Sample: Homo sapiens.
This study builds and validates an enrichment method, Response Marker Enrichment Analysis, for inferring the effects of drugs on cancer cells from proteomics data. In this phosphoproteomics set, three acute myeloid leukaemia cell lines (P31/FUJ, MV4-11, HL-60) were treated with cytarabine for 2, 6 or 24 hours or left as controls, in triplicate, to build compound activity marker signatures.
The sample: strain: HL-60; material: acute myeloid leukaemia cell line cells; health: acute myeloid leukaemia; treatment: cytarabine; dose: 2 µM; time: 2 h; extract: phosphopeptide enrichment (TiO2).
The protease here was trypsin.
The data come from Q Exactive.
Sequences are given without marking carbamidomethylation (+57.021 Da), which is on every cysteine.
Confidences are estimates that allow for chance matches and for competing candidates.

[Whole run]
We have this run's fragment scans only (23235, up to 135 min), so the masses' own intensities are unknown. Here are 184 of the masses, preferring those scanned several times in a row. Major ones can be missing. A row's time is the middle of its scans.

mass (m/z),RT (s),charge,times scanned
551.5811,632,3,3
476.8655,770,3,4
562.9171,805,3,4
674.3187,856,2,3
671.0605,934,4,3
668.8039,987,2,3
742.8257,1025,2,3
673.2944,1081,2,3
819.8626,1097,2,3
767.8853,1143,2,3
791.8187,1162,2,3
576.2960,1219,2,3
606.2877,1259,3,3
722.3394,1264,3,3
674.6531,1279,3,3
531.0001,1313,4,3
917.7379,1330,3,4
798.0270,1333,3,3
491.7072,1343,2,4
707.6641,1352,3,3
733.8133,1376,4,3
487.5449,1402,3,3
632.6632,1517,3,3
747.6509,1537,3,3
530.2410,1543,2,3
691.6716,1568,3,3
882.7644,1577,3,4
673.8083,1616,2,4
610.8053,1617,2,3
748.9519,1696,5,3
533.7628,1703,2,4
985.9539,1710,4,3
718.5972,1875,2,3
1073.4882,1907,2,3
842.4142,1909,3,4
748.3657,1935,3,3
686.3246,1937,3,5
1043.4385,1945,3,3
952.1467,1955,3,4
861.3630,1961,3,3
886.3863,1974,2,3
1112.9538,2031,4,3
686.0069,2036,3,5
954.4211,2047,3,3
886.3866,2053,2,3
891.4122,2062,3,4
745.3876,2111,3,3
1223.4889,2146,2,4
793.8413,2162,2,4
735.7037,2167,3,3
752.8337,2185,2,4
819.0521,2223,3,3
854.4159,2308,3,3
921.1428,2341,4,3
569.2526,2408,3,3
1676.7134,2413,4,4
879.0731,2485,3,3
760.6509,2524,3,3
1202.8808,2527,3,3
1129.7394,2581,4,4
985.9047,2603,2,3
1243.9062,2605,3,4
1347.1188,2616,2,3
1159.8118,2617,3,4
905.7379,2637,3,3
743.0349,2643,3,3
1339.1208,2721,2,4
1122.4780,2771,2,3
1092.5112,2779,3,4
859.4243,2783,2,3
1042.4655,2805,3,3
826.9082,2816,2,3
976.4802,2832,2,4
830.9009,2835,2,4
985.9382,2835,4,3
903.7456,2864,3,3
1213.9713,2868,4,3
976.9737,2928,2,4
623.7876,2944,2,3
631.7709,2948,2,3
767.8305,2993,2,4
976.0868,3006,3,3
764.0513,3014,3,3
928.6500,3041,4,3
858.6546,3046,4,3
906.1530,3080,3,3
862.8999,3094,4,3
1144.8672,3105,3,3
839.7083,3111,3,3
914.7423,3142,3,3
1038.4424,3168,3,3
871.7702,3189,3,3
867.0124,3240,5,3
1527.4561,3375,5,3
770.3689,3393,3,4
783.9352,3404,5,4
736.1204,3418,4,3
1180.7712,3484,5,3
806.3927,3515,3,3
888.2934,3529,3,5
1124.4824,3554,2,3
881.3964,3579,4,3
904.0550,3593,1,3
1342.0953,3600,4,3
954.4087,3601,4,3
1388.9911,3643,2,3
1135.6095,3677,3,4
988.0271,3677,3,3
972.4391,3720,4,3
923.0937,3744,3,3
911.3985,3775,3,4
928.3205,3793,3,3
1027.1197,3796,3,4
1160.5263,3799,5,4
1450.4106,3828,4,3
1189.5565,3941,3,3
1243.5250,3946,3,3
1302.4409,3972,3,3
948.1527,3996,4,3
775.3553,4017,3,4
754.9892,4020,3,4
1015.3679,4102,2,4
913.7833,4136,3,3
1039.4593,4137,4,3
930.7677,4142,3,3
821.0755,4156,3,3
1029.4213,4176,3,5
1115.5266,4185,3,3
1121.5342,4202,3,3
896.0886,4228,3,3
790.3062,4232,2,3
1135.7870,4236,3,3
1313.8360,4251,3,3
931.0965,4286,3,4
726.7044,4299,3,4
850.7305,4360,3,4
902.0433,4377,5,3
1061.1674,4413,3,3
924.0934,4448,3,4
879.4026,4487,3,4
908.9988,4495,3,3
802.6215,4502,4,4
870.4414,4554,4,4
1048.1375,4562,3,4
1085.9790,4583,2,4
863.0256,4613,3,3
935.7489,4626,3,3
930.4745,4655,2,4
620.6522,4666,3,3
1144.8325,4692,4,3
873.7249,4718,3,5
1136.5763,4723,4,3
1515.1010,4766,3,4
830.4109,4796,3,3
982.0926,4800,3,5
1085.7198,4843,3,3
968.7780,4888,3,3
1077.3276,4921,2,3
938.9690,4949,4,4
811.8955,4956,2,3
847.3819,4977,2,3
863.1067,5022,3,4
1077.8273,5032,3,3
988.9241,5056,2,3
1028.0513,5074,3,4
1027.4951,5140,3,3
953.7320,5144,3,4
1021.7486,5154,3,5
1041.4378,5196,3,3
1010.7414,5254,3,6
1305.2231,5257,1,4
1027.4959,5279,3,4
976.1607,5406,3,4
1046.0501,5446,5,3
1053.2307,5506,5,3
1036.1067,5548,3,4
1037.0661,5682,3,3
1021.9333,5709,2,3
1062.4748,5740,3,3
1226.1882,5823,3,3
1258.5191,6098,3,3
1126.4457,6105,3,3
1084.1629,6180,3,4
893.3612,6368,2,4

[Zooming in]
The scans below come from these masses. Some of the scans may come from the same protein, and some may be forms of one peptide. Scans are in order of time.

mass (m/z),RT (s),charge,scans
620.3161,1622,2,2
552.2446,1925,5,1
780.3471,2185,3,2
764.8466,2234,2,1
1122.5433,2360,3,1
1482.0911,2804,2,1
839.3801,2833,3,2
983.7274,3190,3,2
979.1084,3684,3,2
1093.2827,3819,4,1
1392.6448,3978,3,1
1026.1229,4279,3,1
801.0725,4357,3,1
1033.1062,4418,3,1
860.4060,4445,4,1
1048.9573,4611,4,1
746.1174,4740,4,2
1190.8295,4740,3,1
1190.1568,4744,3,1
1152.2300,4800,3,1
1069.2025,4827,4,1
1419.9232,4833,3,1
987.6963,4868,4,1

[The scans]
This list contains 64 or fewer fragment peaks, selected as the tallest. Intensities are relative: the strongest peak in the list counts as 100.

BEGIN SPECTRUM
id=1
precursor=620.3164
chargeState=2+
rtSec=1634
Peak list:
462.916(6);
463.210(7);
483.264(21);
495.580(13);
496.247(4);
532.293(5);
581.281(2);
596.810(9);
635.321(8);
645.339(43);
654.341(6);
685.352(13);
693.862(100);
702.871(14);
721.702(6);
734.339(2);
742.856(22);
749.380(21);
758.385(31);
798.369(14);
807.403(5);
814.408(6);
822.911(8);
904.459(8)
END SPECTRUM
Rank 1: ASPADLVYFEK, 0.60; else anything else, 0.40
Annotated peaks:
654.341 b7+
685.352 y5+

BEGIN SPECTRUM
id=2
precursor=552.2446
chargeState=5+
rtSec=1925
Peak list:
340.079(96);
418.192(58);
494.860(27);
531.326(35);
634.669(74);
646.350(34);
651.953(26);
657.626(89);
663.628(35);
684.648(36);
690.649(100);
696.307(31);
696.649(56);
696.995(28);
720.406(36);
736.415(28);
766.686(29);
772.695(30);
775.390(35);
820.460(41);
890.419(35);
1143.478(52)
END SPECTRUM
Rank 1: NMVDLVNTHHLHS[+79.9663]SSDDEDDRLK, 0.20; else NMVDLVNTHHLHSS[+79.9663]SDDEDDRLK, 0.15; else NMVDLVNTHHLHSSS[+79.9663]DDEDDRLK, 0.15; else NMVDLVNT[+79.9663]HHLHSSSDDEDDRLK, 0.10; else anything else, 0.40
Annotated peaks for the leading candidate:
531.326 y4+
646.350 y5+
766.686 y19+++
775.390 y6+
890.419 y7+

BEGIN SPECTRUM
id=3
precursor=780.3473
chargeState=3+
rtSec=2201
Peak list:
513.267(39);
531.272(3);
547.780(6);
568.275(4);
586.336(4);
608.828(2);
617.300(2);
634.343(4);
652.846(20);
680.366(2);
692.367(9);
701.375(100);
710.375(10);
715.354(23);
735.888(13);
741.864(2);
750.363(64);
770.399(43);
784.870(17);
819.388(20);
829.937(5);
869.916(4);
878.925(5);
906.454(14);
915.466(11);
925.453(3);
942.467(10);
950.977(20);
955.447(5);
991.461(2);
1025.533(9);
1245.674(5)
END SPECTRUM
Rank 1: ELAGNTSS[+79.9663]PPLS[+79.9663]PGRPSPMQR, 0.85; else anything else, 0.15
Annotated peaks:
513.267 y9++
531.272 y4+
547.780 y10-H3PO4++
568.275 b6-H2O+
652.846 y12-H3PO4++
701.375 y13-H3PO4++
715.354 y6+
750.363 y13++
784.870 y14-H3PO4++
1025.533 y9+

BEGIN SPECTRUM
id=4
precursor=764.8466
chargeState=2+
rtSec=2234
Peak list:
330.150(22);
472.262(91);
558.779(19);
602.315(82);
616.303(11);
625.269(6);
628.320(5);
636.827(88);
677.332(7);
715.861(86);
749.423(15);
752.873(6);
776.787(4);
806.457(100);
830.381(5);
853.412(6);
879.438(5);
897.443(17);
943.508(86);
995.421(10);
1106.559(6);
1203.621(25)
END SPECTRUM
Rank 1: SAS[+79.9663]PYHGFTIVNR, 0.85; else anything else, 0.15
Annotated peaks:
472.262 y8++
602.315 y10++
625.269 b6-H3PO4+
636.827 y11-H3PO4++
715.861 parent-H3PO4++
749.423 y6+
806.457 y7+
943.508 y8+
1106.559 y9+
1203.621 y10+

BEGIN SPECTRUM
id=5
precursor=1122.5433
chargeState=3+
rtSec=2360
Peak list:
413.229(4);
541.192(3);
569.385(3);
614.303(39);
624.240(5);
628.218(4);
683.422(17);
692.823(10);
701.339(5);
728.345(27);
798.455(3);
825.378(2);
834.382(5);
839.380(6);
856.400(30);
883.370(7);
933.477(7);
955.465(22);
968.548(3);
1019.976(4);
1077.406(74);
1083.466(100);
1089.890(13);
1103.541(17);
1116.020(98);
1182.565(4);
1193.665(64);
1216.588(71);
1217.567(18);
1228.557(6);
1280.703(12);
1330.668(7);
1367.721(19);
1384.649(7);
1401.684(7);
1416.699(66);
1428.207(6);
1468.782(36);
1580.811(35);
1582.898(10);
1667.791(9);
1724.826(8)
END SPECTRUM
Rank 1: QRQPPGTQQSHSS[+79.9663]PGEITSSPQGLDNPALLR picked at isotope +2, 0.40; else QRQPPGTQQS[+79.9663]HSSPGEITSSPQGLDNPALLR picked at isotope +2, 0.25; else QRQPPGT[+79.9663]QQSHSSPGEITSSPQGLDNPALLR picked at isotope +2, 0.15; else QRQPPGTQQSHS[+79.9663]SPGEITSSPQGLDNPALLR picked at isotope +2, 0.05
Annotated peaks for the leading candidate:
413.229 b3+
569.385 y5+
614.303 b11-H2O++
683.422 y6+
701.339 b13-H3PO4++
798.455 y7+
883.370 b16-NH3++
968.548 y9+
1193.665 y11+
1280.703 y12+
1367.721 y13+
1401.684 b13-H3PO4+
1468.782 y14+

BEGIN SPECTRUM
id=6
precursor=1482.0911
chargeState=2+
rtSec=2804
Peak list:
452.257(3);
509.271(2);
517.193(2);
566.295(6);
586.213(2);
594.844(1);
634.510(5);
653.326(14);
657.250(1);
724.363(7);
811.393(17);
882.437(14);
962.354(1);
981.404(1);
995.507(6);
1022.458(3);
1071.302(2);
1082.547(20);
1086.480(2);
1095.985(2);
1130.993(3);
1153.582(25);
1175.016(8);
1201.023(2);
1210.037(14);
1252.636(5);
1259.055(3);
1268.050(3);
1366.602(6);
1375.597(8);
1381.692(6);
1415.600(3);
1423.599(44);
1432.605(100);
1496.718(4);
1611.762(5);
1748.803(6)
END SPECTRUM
Rank 1: DSQDASAEQS[+79.9663]DHDDEVASLASASGGFGTK picked at isotope +1, 0.45; else DSQDAS[+79.9663]AEQSDHDDEVASLASASGGFGTK picked at isotope +1, 0.40; else DSQDAS[+79.9663]AEQ[+0.9840]SDHDDEVASLASASGGFGTK, 0.10
Annotated peaks for the leading candidate:
452.257 y4+
509.271 y5+
517.193 b5+
566.295 y6+
586.213 b6-H2O+
653.326 y7+
657.250 b7-H2O+
724.363 y8+
811.393 y9+
882.437 y10+
995.507 y11+
1082.547 y12+
1130.993 y23-H3PO4++
1153.582 y13+
1210.037 y25-H3PO4++
1252.636 y14+
1381.692 y15+
1432.605 parent-H3PO4++
1496.718 y16+
1611.762 y17+
1748.803 y18+

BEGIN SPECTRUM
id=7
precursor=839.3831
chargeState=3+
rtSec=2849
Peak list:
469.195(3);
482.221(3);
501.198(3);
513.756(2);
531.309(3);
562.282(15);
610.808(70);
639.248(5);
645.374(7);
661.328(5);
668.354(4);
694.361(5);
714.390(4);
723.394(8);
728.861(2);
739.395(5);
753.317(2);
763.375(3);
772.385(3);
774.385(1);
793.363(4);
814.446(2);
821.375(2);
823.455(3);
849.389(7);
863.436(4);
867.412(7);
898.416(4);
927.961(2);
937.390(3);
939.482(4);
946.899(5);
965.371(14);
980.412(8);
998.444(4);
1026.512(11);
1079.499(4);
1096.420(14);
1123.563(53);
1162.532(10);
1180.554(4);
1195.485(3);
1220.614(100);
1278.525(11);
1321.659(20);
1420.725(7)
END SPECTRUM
Rank 1: FHDTSS[+79.9663]PLMVTPPSAEAHWAVR, 0.55; else FHDTS[+79.9663]SPLMVTPPSAEAHWAVR, 0.30; else anything else, 0.15
Annotated peaks for the leading candidate:
482.221 int(PPSAE)
513.756 y9++
531.309 y4+
562.282 y10++
610.808 y11++
661.328 y12++
668.354 y5+
739.395 y6+
867.412 b8-H3PO4+
939.482 y8+
965.371 b8+
998.444 b9-H3PO4+
1026.512 y9+
1096.420 b9+
1123.563 y10+
1162.532 b21-H2O++
1195.485 b10+
1220.614 y11+
1278.525 b11-H2O+
1321.659 y12+
1420.725 y13+

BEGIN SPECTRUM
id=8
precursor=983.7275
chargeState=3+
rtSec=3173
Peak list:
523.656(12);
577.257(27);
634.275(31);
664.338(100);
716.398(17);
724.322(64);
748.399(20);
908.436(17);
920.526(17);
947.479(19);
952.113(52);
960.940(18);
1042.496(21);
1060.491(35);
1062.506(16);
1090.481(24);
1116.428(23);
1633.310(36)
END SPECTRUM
Rank 1: RPSPPEPWDEEDGASCS[+79.9663]TFFGSEER, 0.30; else RPSPPEPWDEEDGAS[+79.9663]CSTFFGSEER, 0.20; else RPSPPEPWDEEDGASCST[+79.9663]FFGSEER, 0.10; else anything else, 0.40
Annotated peaks for the leading candidate:
577.257 y5+
664.338 b6+
724.322 y6+
947.479 b8+
1062.506 b9+

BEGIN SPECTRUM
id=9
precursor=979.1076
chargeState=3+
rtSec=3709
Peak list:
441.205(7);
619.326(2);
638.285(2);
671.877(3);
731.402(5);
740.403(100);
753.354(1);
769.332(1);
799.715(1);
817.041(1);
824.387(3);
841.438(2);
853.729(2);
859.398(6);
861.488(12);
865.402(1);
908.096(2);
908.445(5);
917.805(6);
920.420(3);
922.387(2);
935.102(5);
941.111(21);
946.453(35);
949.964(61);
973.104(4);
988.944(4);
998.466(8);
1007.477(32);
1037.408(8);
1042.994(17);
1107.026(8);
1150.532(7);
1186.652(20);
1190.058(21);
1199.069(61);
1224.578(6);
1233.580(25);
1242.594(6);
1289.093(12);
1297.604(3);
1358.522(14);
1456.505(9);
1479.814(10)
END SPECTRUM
Rank 1: DKQS[+79.9663]PSQAN[+0.9840]GCSDHRPIDILEMLSR, 0.90
Annotated peaks:
441.205 b4-H3PO4+
671.877 y11++
731.402 y12-H2O++
740.403 y12++
753.354 b7-H3PO4+
824.387 b8-H3PO4+
841.438 y14++
861.488 y7+
946.453 parent-H3PO4+++
949.964 y16++
973.104 parent-H2O+++
998.466 y17-H2O++
1007.477 y17++
1042.994 y18++
1107.026 y19++
1150.532 y20++
1186.652 y10+
1190.058 y21-H2O++
1199.069 y21++
1233.580 y22-H3PO4++
1297.604 y23-H3PO4++
1358.522 b13-H3PO4+
1456.505 b13+
1479.814 y12+

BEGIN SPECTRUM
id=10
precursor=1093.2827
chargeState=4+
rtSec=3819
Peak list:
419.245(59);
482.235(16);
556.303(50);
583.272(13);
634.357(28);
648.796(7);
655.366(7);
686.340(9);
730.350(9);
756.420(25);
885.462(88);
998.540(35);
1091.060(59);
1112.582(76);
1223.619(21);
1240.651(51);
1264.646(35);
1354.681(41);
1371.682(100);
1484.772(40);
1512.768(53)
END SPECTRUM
Rank 1: VAQNS[+79.9663]PSVENIQTSQAEQAKPLQEDILMQNIETVHPFR, 0.70; else VAQNSPSVENIQTS[+79.9663]QAEQAKPLQEDILMQNIETVHPFR, 0.10; else VAQNSPS[+79.9663]VENIQTSQAEQAKPLQEDILMQNIETVHPFR, 0.05; else anything else, 0.15
Annotated peaks for the leading candidate:
419.245 y3+
482.235 b5-H3PO4+
556.303 y4+
583.272 int(PLQED)
655.366 y5+
686.340 y11++
756.420 y6+
885.462 y7+
998.540 y8+
1112.582 y9+
1223.619 y10-NH3+
1240.651 y10+
1354.681 y11-NH3+
1371.682 y11+
1484.772 y12+

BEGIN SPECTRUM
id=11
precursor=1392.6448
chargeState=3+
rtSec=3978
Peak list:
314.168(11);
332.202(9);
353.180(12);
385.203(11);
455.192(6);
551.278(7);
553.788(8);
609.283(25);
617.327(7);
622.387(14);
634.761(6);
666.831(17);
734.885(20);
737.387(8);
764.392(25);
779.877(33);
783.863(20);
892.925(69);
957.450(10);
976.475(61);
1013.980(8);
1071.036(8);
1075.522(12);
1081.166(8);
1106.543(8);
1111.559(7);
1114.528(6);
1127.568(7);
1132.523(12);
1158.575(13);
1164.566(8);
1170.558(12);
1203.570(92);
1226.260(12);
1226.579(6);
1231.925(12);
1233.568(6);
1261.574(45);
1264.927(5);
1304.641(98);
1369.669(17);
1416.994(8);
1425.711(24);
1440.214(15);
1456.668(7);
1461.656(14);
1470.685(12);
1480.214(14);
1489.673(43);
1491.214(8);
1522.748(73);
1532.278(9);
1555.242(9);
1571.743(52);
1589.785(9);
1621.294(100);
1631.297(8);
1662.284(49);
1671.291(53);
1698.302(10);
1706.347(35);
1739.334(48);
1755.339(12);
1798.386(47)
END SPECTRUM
Rank 1: LAEAPSPAPTPSPTPVEDLGPQTSTS[+79.9663]PGRLS[+79.9663]PDFAEELR picked at isotope +1, 0.35; else LAEAPSPAPTPSPT[+79.9663]PVEDLGPQTSTSPGRLS[+79.9663]PDFAEELR picked at isotope +1, 0.20; else LAEAPSPAPTPS[+79.9663]PTPVEDLGPQTSTSPGRLS[+79.9663]PDFAEELR picked at isotope +1, 0.15; else LAEAPSPAPTPSPTPVEDLGPQTS[+79.9663]TSPGRLS[+79.9663]PDFAEELR picked at isotope +1, 0.10; else anything else, 0.20
Annotated peaks for the leading candidate:
314.168 b3+
385.203 b4+
551.278 b6-H2O+
617.327 y5+
734.885 y13-H3PO4++
737.387 b8+
764.392 y6+
783.863 y13++
976.475 y8+
1158.575 y10-H3PO4+
1571.743 y29-H3PO4++
1798.386 y34-H3PO4++

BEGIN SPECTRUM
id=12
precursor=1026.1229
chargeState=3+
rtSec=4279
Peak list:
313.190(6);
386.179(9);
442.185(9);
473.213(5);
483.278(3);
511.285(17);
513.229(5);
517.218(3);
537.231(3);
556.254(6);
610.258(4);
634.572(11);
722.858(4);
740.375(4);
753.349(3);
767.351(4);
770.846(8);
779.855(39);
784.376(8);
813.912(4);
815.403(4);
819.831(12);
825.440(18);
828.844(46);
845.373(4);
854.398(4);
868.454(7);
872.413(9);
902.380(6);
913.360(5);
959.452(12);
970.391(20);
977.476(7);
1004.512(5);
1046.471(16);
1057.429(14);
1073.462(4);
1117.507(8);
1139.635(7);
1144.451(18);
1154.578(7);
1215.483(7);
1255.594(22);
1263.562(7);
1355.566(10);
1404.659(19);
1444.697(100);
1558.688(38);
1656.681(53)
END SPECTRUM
Rank 1: QAWM[+15.9949]GPICQLAFPGTGEASSGSTDAQS[+79.9663]PK picked at isotope +1, 0.85; else anything else, 0.15
Annotated peaks:
313.190 y3-H3PO4+
386.179 b3+
513.229 int(PGTGEA)
610.258 y5+
779.855 y17-H3PO4++
815.403 y8-H3PO4+
819.831 y17-H2O++
828.844 y17++
872.413 y9-H3PO4+
902.380 y18++
913.360 y8+
959.452 y10-H3PO4+
970.391 y9+
1046.471 y11-H3PO4+
1057.429 y10+
1117.507 y12-H3PO4+
1144.451 y11+
1215.483 y12+
1263.562 y25-NH3++
1558.688 y17-H3PO4+
1656.681 y17+

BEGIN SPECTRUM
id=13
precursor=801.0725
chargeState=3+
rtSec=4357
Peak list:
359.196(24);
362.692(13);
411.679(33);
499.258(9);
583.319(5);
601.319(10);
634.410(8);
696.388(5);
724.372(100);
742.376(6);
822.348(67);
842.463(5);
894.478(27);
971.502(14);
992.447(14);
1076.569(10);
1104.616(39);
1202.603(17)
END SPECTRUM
Rank 1: SALSLELQEVEPLGLPQAS[+79.9663]PSR, 0.80; else SALSLELQEVEPLGLPQASPS[+79.9663]R, 0.10
Annotated peaks for the leading candidate:
359.196 b4+
362.692 y7-H3PO4++
411.679 y7++
499.258 y5-H3PO4+
583.319 b6-H2O+
601.319 b6+
696.388 b7-H2O+
724.372 y7-H3PO4+
822.348 y7+
842.463 b8+
894.478 y9-H3PO4+
971.502 b9+
992.447 y9+
1104.616 y11-H3PO4+
1202.603 y11+

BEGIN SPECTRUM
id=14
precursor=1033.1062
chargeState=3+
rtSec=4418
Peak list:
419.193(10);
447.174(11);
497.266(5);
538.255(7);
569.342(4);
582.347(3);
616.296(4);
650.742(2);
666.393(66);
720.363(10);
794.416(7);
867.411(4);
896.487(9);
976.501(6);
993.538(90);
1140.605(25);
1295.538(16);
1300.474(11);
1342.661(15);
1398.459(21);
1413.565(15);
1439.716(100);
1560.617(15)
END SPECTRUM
Rank 1: KTS[+79.9663]FDQDS[+79.9663]DVDIFPSDFPTEPPSLPR, 0.40; else KT[+79.9663]SFDQDS[+79.9663]DVDIFPSDFPTEPPSLPR, 0.25; else KT[+79.9663]S[+79.9663]FDQDSDVDIFPSDFPTEPPSLPR, 0.25
Annotated peaks for the leading candidate:
497.266 y9++
569.342 y5+
650.742 b11-H3PO4++
666.393 y6+
720.363 y13++
896.487 y8+
976.501 y9-NH3+
993.538 y9+
1140.605 y10+
1300.474 b11-H3PO4+
1342.661 y12+
1398.459 b11+
1413.565 b24++
1439.716 y13+
1560.617 b13-H3PO4+

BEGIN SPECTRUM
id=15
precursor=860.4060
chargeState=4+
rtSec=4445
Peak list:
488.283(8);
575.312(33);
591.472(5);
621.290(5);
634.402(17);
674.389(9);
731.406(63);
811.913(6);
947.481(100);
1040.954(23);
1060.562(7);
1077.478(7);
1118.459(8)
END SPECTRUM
Rank 1: SLEQYDQVLDGAHGAS[+79.9663]LTDLANLSEGVSLAER, 0.45; else SLEQYDQVLDGAHGASLT[+79.9663]DLANLSEGVSLAER, 0.20; else S[+79.9663]LEQYDQVLDGAHGASLTDLANLSEGVSLAER, 0.15; else SLEQY[+79.9663]DQVLDGAHGASLTDLANLSEGVSLAER, 0.10
Annotated peaks for the leading candidate:
488.283 y4+
575.312 y5+
621.290 b5+
674.389 y6+
731.406 y7+
947.481 y9+
1040.954 b19++
1060.562 y10+

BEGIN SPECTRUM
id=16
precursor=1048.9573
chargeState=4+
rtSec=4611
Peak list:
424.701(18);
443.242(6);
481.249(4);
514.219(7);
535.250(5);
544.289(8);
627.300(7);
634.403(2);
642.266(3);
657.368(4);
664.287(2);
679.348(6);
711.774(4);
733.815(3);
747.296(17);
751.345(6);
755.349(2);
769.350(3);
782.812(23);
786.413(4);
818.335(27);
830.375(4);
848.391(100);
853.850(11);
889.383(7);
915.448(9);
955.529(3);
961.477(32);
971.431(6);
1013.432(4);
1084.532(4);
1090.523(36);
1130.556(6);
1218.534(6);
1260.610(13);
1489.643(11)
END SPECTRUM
Rank 1: DPSVDITQDLVDESEEERFDDM[+15.9949]SS[+79.9663]PGLELPSCELSR, 0.55; else DPSVDITQDLVDES[+79.9663]EEERFDDM[+15.9949]SSPGLELPSCELSR, 0.15; else DPSVDITQDLVDESEEERFDDM[+15.9949]S[+79.9663]SPGLELPSCELSR, 0.15
Annotated peaks for the leading candidate:
424.701 y7++
481.249 y8++
514.219 b5+
627.300 b6+
679.348 y12++
751.345 y6+
830.375 y7-H2O+
848.391 y7+
961.477 y8+
971.431 b9+
1084.532 b10+
1090.523 y9+
1260.610 y11+

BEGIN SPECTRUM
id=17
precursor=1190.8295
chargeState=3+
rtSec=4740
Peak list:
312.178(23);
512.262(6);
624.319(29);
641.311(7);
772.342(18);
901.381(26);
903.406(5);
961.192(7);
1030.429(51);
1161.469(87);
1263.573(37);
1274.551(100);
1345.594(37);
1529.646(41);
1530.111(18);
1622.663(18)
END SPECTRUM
Rank 1: GGLWDDDDAPRPS[+79.9663]QFEEDLALMEEMEAEHR picked at isotope +2, 0.85; else anything else, 0.15
Annotated peaks:
312.178 y2+
512.262 y4+
641.311 y5+
772.342 y6+
901.381 y7+
1030.429 y8+
1161.469 y9+
1263.573 y21-H3PO4++
1274.551 y10+
1345.594 y11+

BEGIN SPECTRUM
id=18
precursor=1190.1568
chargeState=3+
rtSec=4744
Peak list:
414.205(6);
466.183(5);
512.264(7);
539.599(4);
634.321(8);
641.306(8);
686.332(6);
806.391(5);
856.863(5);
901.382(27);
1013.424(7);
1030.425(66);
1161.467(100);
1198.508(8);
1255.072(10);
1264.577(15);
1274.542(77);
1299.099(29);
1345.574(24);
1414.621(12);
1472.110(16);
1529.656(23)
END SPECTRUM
Rank 1: GGLWDDDDAPRPS[+79.9663]QFEEDLALMEEMEAEHR, 0.90
Annotated peaks:
512.264 y4+
641.306 y5+
901.382 y7+
1030.425 y8+
1161.467 y9+
1198.508 b11+
1274.542 y10+
1299.099 y22-H3PO4++
1345.574 y11+

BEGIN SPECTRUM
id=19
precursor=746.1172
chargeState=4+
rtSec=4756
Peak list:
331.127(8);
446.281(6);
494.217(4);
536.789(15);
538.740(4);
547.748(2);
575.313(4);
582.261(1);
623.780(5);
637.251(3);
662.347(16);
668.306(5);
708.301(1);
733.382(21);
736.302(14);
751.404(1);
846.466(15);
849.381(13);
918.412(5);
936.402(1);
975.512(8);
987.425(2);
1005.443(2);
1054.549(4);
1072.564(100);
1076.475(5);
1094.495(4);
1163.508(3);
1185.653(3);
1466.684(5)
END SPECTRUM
Rank 1: TRS[+79.9663]PDVISSASTALSQDIPEIASEALSR, 0.85; else T[+79.9663]RSPDVISSASTALSQDIPEIASEALSR, 0.05
Annotated peaks for the leading candidate:
331.127 int(SQD)
446.281 y4+
536.789 y10++
538.740 b10-H2O++
547.748 b10++
575.313 y5+
582.261 b11-H2O++
662.347 y6+
668.306 b13-H2O++
733.382 y7+
736.302 b6+
751.404 b7-H3PO4+
846.466 y8+
849.381 b7+
918.412 b8-H2O+
936.402 b8+
975.512 y9+
1005.443 b9-H2O+
1054.549 y10-H2O+
1072.564 y10+
1076.475 b10-H2O+
1094.495 b10+
1163.508 b11-H2O+
1185.653 y11+
1466.684 b14+

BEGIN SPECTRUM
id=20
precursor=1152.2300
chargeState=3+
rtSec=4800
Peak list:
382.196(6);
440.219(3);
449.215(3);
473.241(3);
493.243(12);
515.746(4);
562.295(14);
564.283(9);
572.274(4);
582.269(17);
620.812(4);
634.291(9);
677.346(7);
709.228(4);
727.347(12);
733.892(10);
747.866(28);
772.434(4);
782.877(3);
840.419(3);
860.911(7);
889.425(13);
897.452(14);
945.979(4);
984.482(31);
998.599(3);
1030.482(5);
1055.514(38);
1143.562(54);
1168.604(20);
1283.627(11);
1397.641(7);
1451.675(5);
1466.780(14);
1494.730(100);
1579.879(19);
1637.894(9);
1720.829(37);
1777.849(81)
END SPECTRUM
Rank 1: MHLAEPGPQS[+79.9663]LPLLLGPEPNDLASGLYASVCK, 0.99
Annotated peaks:
382.196 b3+
440.219 y8-H2O++
493.243 y4+
515.746 b10-H3PO4++
564.283 y5+
572.274 b11-H3PO4++
582.269 b5+
620.812 b12-H3PO4++
677.346 b13-H3PO4++
727.347 y6+
733.892 b14-H3PO4++
747.866 y14++
782.877 b14++
840.419 y7+
860.911 y16++
889.425 y17++
897.452 y8+
945.979 y18++
984.482 y9+
1030.482 b10-H3PO4+
1055.514 y10+
1143.562 b11-H3PO4+
1168.604 y11+
1283.627 y12+
1451.675 b13+
1466.780 b14-H3PO4+
1494.730 y14+
1579.879 b15-H3PO4+
1720.829 y16+
1777.849 y17+

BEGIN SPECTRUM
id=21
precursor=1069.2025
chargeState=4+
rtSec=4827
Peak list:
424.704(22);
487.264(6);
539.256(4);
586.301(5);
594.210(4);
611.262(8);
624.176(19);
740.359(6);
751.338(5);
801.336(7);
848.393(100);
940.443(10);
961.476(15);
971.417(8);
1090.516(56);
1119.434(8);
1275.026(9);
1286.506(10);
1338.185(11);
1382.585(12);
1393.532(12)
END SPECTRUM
Rank 1: DPSVDITQDLVDESEEERFDDM[+15.9949]S[+79.9663]S[+79.9663]PGLELPSCELSR picked at isotope +1, 0.15; else DPSVDITQDLVDES[+79.9663]EEERFDDM[+15.9949]SS[+79.9663]PGLELPSCELSR picked at isotope +1, 0.15; else DPS[+79.9663]VDITQDLVDESEEERFDDM[+15.9949]SS[+79.9663]PGLELPSCELSR picked at isotope +1, 0.10; else DPSVDIT[+79.9663]QDLVDESEEERFDDM[+15.9949]SS[+79.9663]PGLELPSCELSR picked at isotope +1, 0.05; else anything else, 0.55
Annotated peaks for the leading candidate:
424.704 y7++
751.338 y6+
848.393 y7+
961.476 y8+
1090.516 y9+

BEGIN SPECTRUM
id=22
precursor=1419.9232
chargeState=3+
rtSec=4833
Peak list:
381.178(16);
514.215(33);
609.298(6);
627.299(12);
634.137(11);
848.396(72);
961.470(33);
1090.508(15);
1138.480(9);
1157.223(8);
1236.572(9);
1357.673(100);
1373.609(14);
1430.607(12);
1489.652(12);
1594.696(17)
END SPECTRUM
Rank 1: DPSVDITQDLVDES[+79.9663]EEERFDDMSS[+79.9663]PGLELPSCELSR picked at isotope +1, 0.30; else DPSVDIT[+79.9663]QDLVDESEEERFDDMSS[+79.9663]PGLELPSCELSR picked at isotope +1, 0.15; else DPSVDITQDLVDESEEERFDDMS[+79.9663]S[+79.9663]PGLELPSCELSR picked at isotope +1, 0.05; else anything else, 0.50
Annotated peaks for the leading candidate:
381.178 b4-H2O+
514.215 b5+
609.298 b6-H2O+
627.299 b6+
848.396 y7+
961.470 y8+
1090.508 y9+
1138.480 y19++
1357.673 y12+
1594.696 y14-NH3+

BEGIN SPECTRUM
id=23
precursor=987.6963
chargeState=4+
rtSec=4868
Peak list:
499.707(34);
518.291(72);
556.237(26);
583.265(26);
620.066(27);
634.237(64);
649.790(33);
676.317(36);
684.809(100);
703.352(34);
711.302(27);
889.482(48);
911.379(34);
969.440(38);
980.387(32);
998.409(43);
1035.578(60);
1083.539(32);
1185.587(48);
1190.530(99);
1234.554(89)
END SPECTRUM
Rank 1: KHSDNEAESIADALSSTSNILASEFFEEEKQES[+79.9663]PK, 0.50; else anything else, 0.50
Annotated peaks:
499.707 b9++
583.265 b11-NH3++
684.809 b13++
711.302 b6+
911.379 b8+
980.387 b9-H2O+
998.409 b9+
1190.530 y20++

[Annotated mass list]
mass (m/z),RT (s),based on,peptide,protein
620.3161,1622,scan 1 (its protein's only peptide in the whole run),ASPADLVYFEK (uncertain),"WNT10A, if the peptide is right (rests on one peptide)"
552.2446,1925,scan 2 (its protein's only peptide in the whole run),NMVDLVNTHHLHS[+79.9663]SSDDEDDRLK (only a guess),"PPP6R1, if the peptide is right (rests on one peptide)"
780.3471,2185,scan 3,ELAGNTSS[+79.9663]PPLS[+79.9663]PGRPSPMQR,BCL11A
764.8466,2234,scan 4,SAS[+79.9663]PYHGFTIVNR,DCP1A
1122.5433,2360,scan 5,QRQPPGTQQSHSS[+79.9663]PGEITSSPQGLDNPALLR picked at isotope +2 (site uncertain),DDI2
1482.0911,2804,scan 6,DSQDASAEQS[+79.9663]DHDDEVASLASASGGFGTK picked at isotope +1 (modification uncertain),EDC4
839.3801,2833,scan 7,FHDTSS[+79.9663]PLMVTPPSAEAHWAVR (site uncertain),EPS15L1
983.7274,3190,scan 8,RPSPPEPWDEEDGASCS[+79.9663]TFFGSEER (only a guess),"PHRF1, if the peptide is right"
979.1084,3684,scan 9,DKQS[+79.9663]PSQAN[+0.9840]GCSDHRPIDILEMLSR,DCP1A
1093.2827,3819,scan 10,VAQNS[+79.9663]PSVENIQTSQAEQAKPLQEDILMQNIETVHPFR (site uncertain),PHF3
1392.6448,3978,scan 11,LAEAPSPAPTPSPTPVEDLGPQTSTS[+79.9663]PGRLS[+79.9663]PDFAEELR picked at isotope +1 (only a guess),"a variant or close relative of SCRIB, if the peptide is right"
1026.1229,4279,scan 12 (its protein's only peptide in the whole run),QAWM[+15.9949]GPICQLAFPGTGEASSGSTDAQS[+79.9663]PK picked at isotope +1,DOK3 (rests on one peptide)
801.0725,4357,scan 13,SALSLELQEVEPLGLPQAS[+79.9663]PSR (site uncertain),EDC4
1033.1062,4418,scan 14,KTS[+79.9663]FDQDS[+79.9663]DVDIFPSDFPTEPPSLPR (site uncertain),TOP2B
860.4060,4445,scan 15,SLEQYDQVLDGAHGAS[+79.9663]LTDLANLSEGVSLAER (site uncertain),EPS15L1
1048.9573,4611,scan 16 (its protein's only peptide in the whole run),DPSVDITQDLVDESEEERFDDM[+15.9949]SS[+79.9663]PGLELPSCELSR (site uncertain),PPP4R3A (rests on one peptide)
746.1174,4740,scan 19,TRS[+79.9663]PDVISSASTALSQDIPEIASEALSR (site uncertain),EDC4
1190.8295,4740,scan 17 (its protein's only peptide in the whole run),GGLWDDDDAPRPS[+79.9663]QFEEDLALMEEMEAEHR picked at isotope +2,POLD1 (rests on one peptide)
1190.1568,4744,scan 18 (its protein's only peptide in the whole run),GGLWDDDDAPRPS[+79.9663]QFEEDLALMEEMEAEHR,POLD1 (rests on one peptide)
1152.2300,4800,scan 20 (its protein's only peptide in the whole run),MHLAEPGPQS[+79.9663]LPLLLGPEPNDLASGLYASVCK,DOK3 (rests on one peptide)
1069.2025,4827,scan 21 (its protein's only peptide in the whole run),DPSVDITQDLVDESEEERFDDM[+15.9949]S[+79.9663]S[+79.9663]PGLELPSCELSR picked at isotope +1 (only a guess),"PPP4R3A, if the peptide is right (rests on one peptide)"
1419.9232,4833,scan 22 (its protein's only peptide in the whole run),DPSVDITQDLVDES[+79.9663]EEERFDDMSS[+79.9663]PGLELPSCELSR picked at isotope +1 (only a guess),"PPP4R3A, if the peptide is right (rests on one peptide)"
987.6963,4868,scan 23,KHSDNEAESIADALSSTSNILASEFFEEEKQES[+79.9663]PK (uncertain),"PHF3, if the peptide is right"

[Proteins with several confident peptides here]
- Scans 4 and 9: 2 peptides of mRNA-decapping enzyme 1A (DCP1A, Q9NPI6). These scans cover residues 60-72 and 139-163 of its 582 residues.
- Scans 6, 13 and 19: 3 peptides of Enhancer of mRNA-decapping protein 4 (EDC4, Q6P2E9). These scans cover residues 705-754 and 870-898 of its 1401 residues.
- Scans 7 and 15: 2 peptides of Epidermal growth factor receptor substrate 15-like 1 (EPS15L1, Q9UBC2). These scans cover residues 103-124 and 560-591 of its 864 residues.
- Scans 12 and 20: 2 peptides of Docking protein 3 (DOK3, Q7L591). These scans cover residues 168-196 and 355-386 of its 496 residues.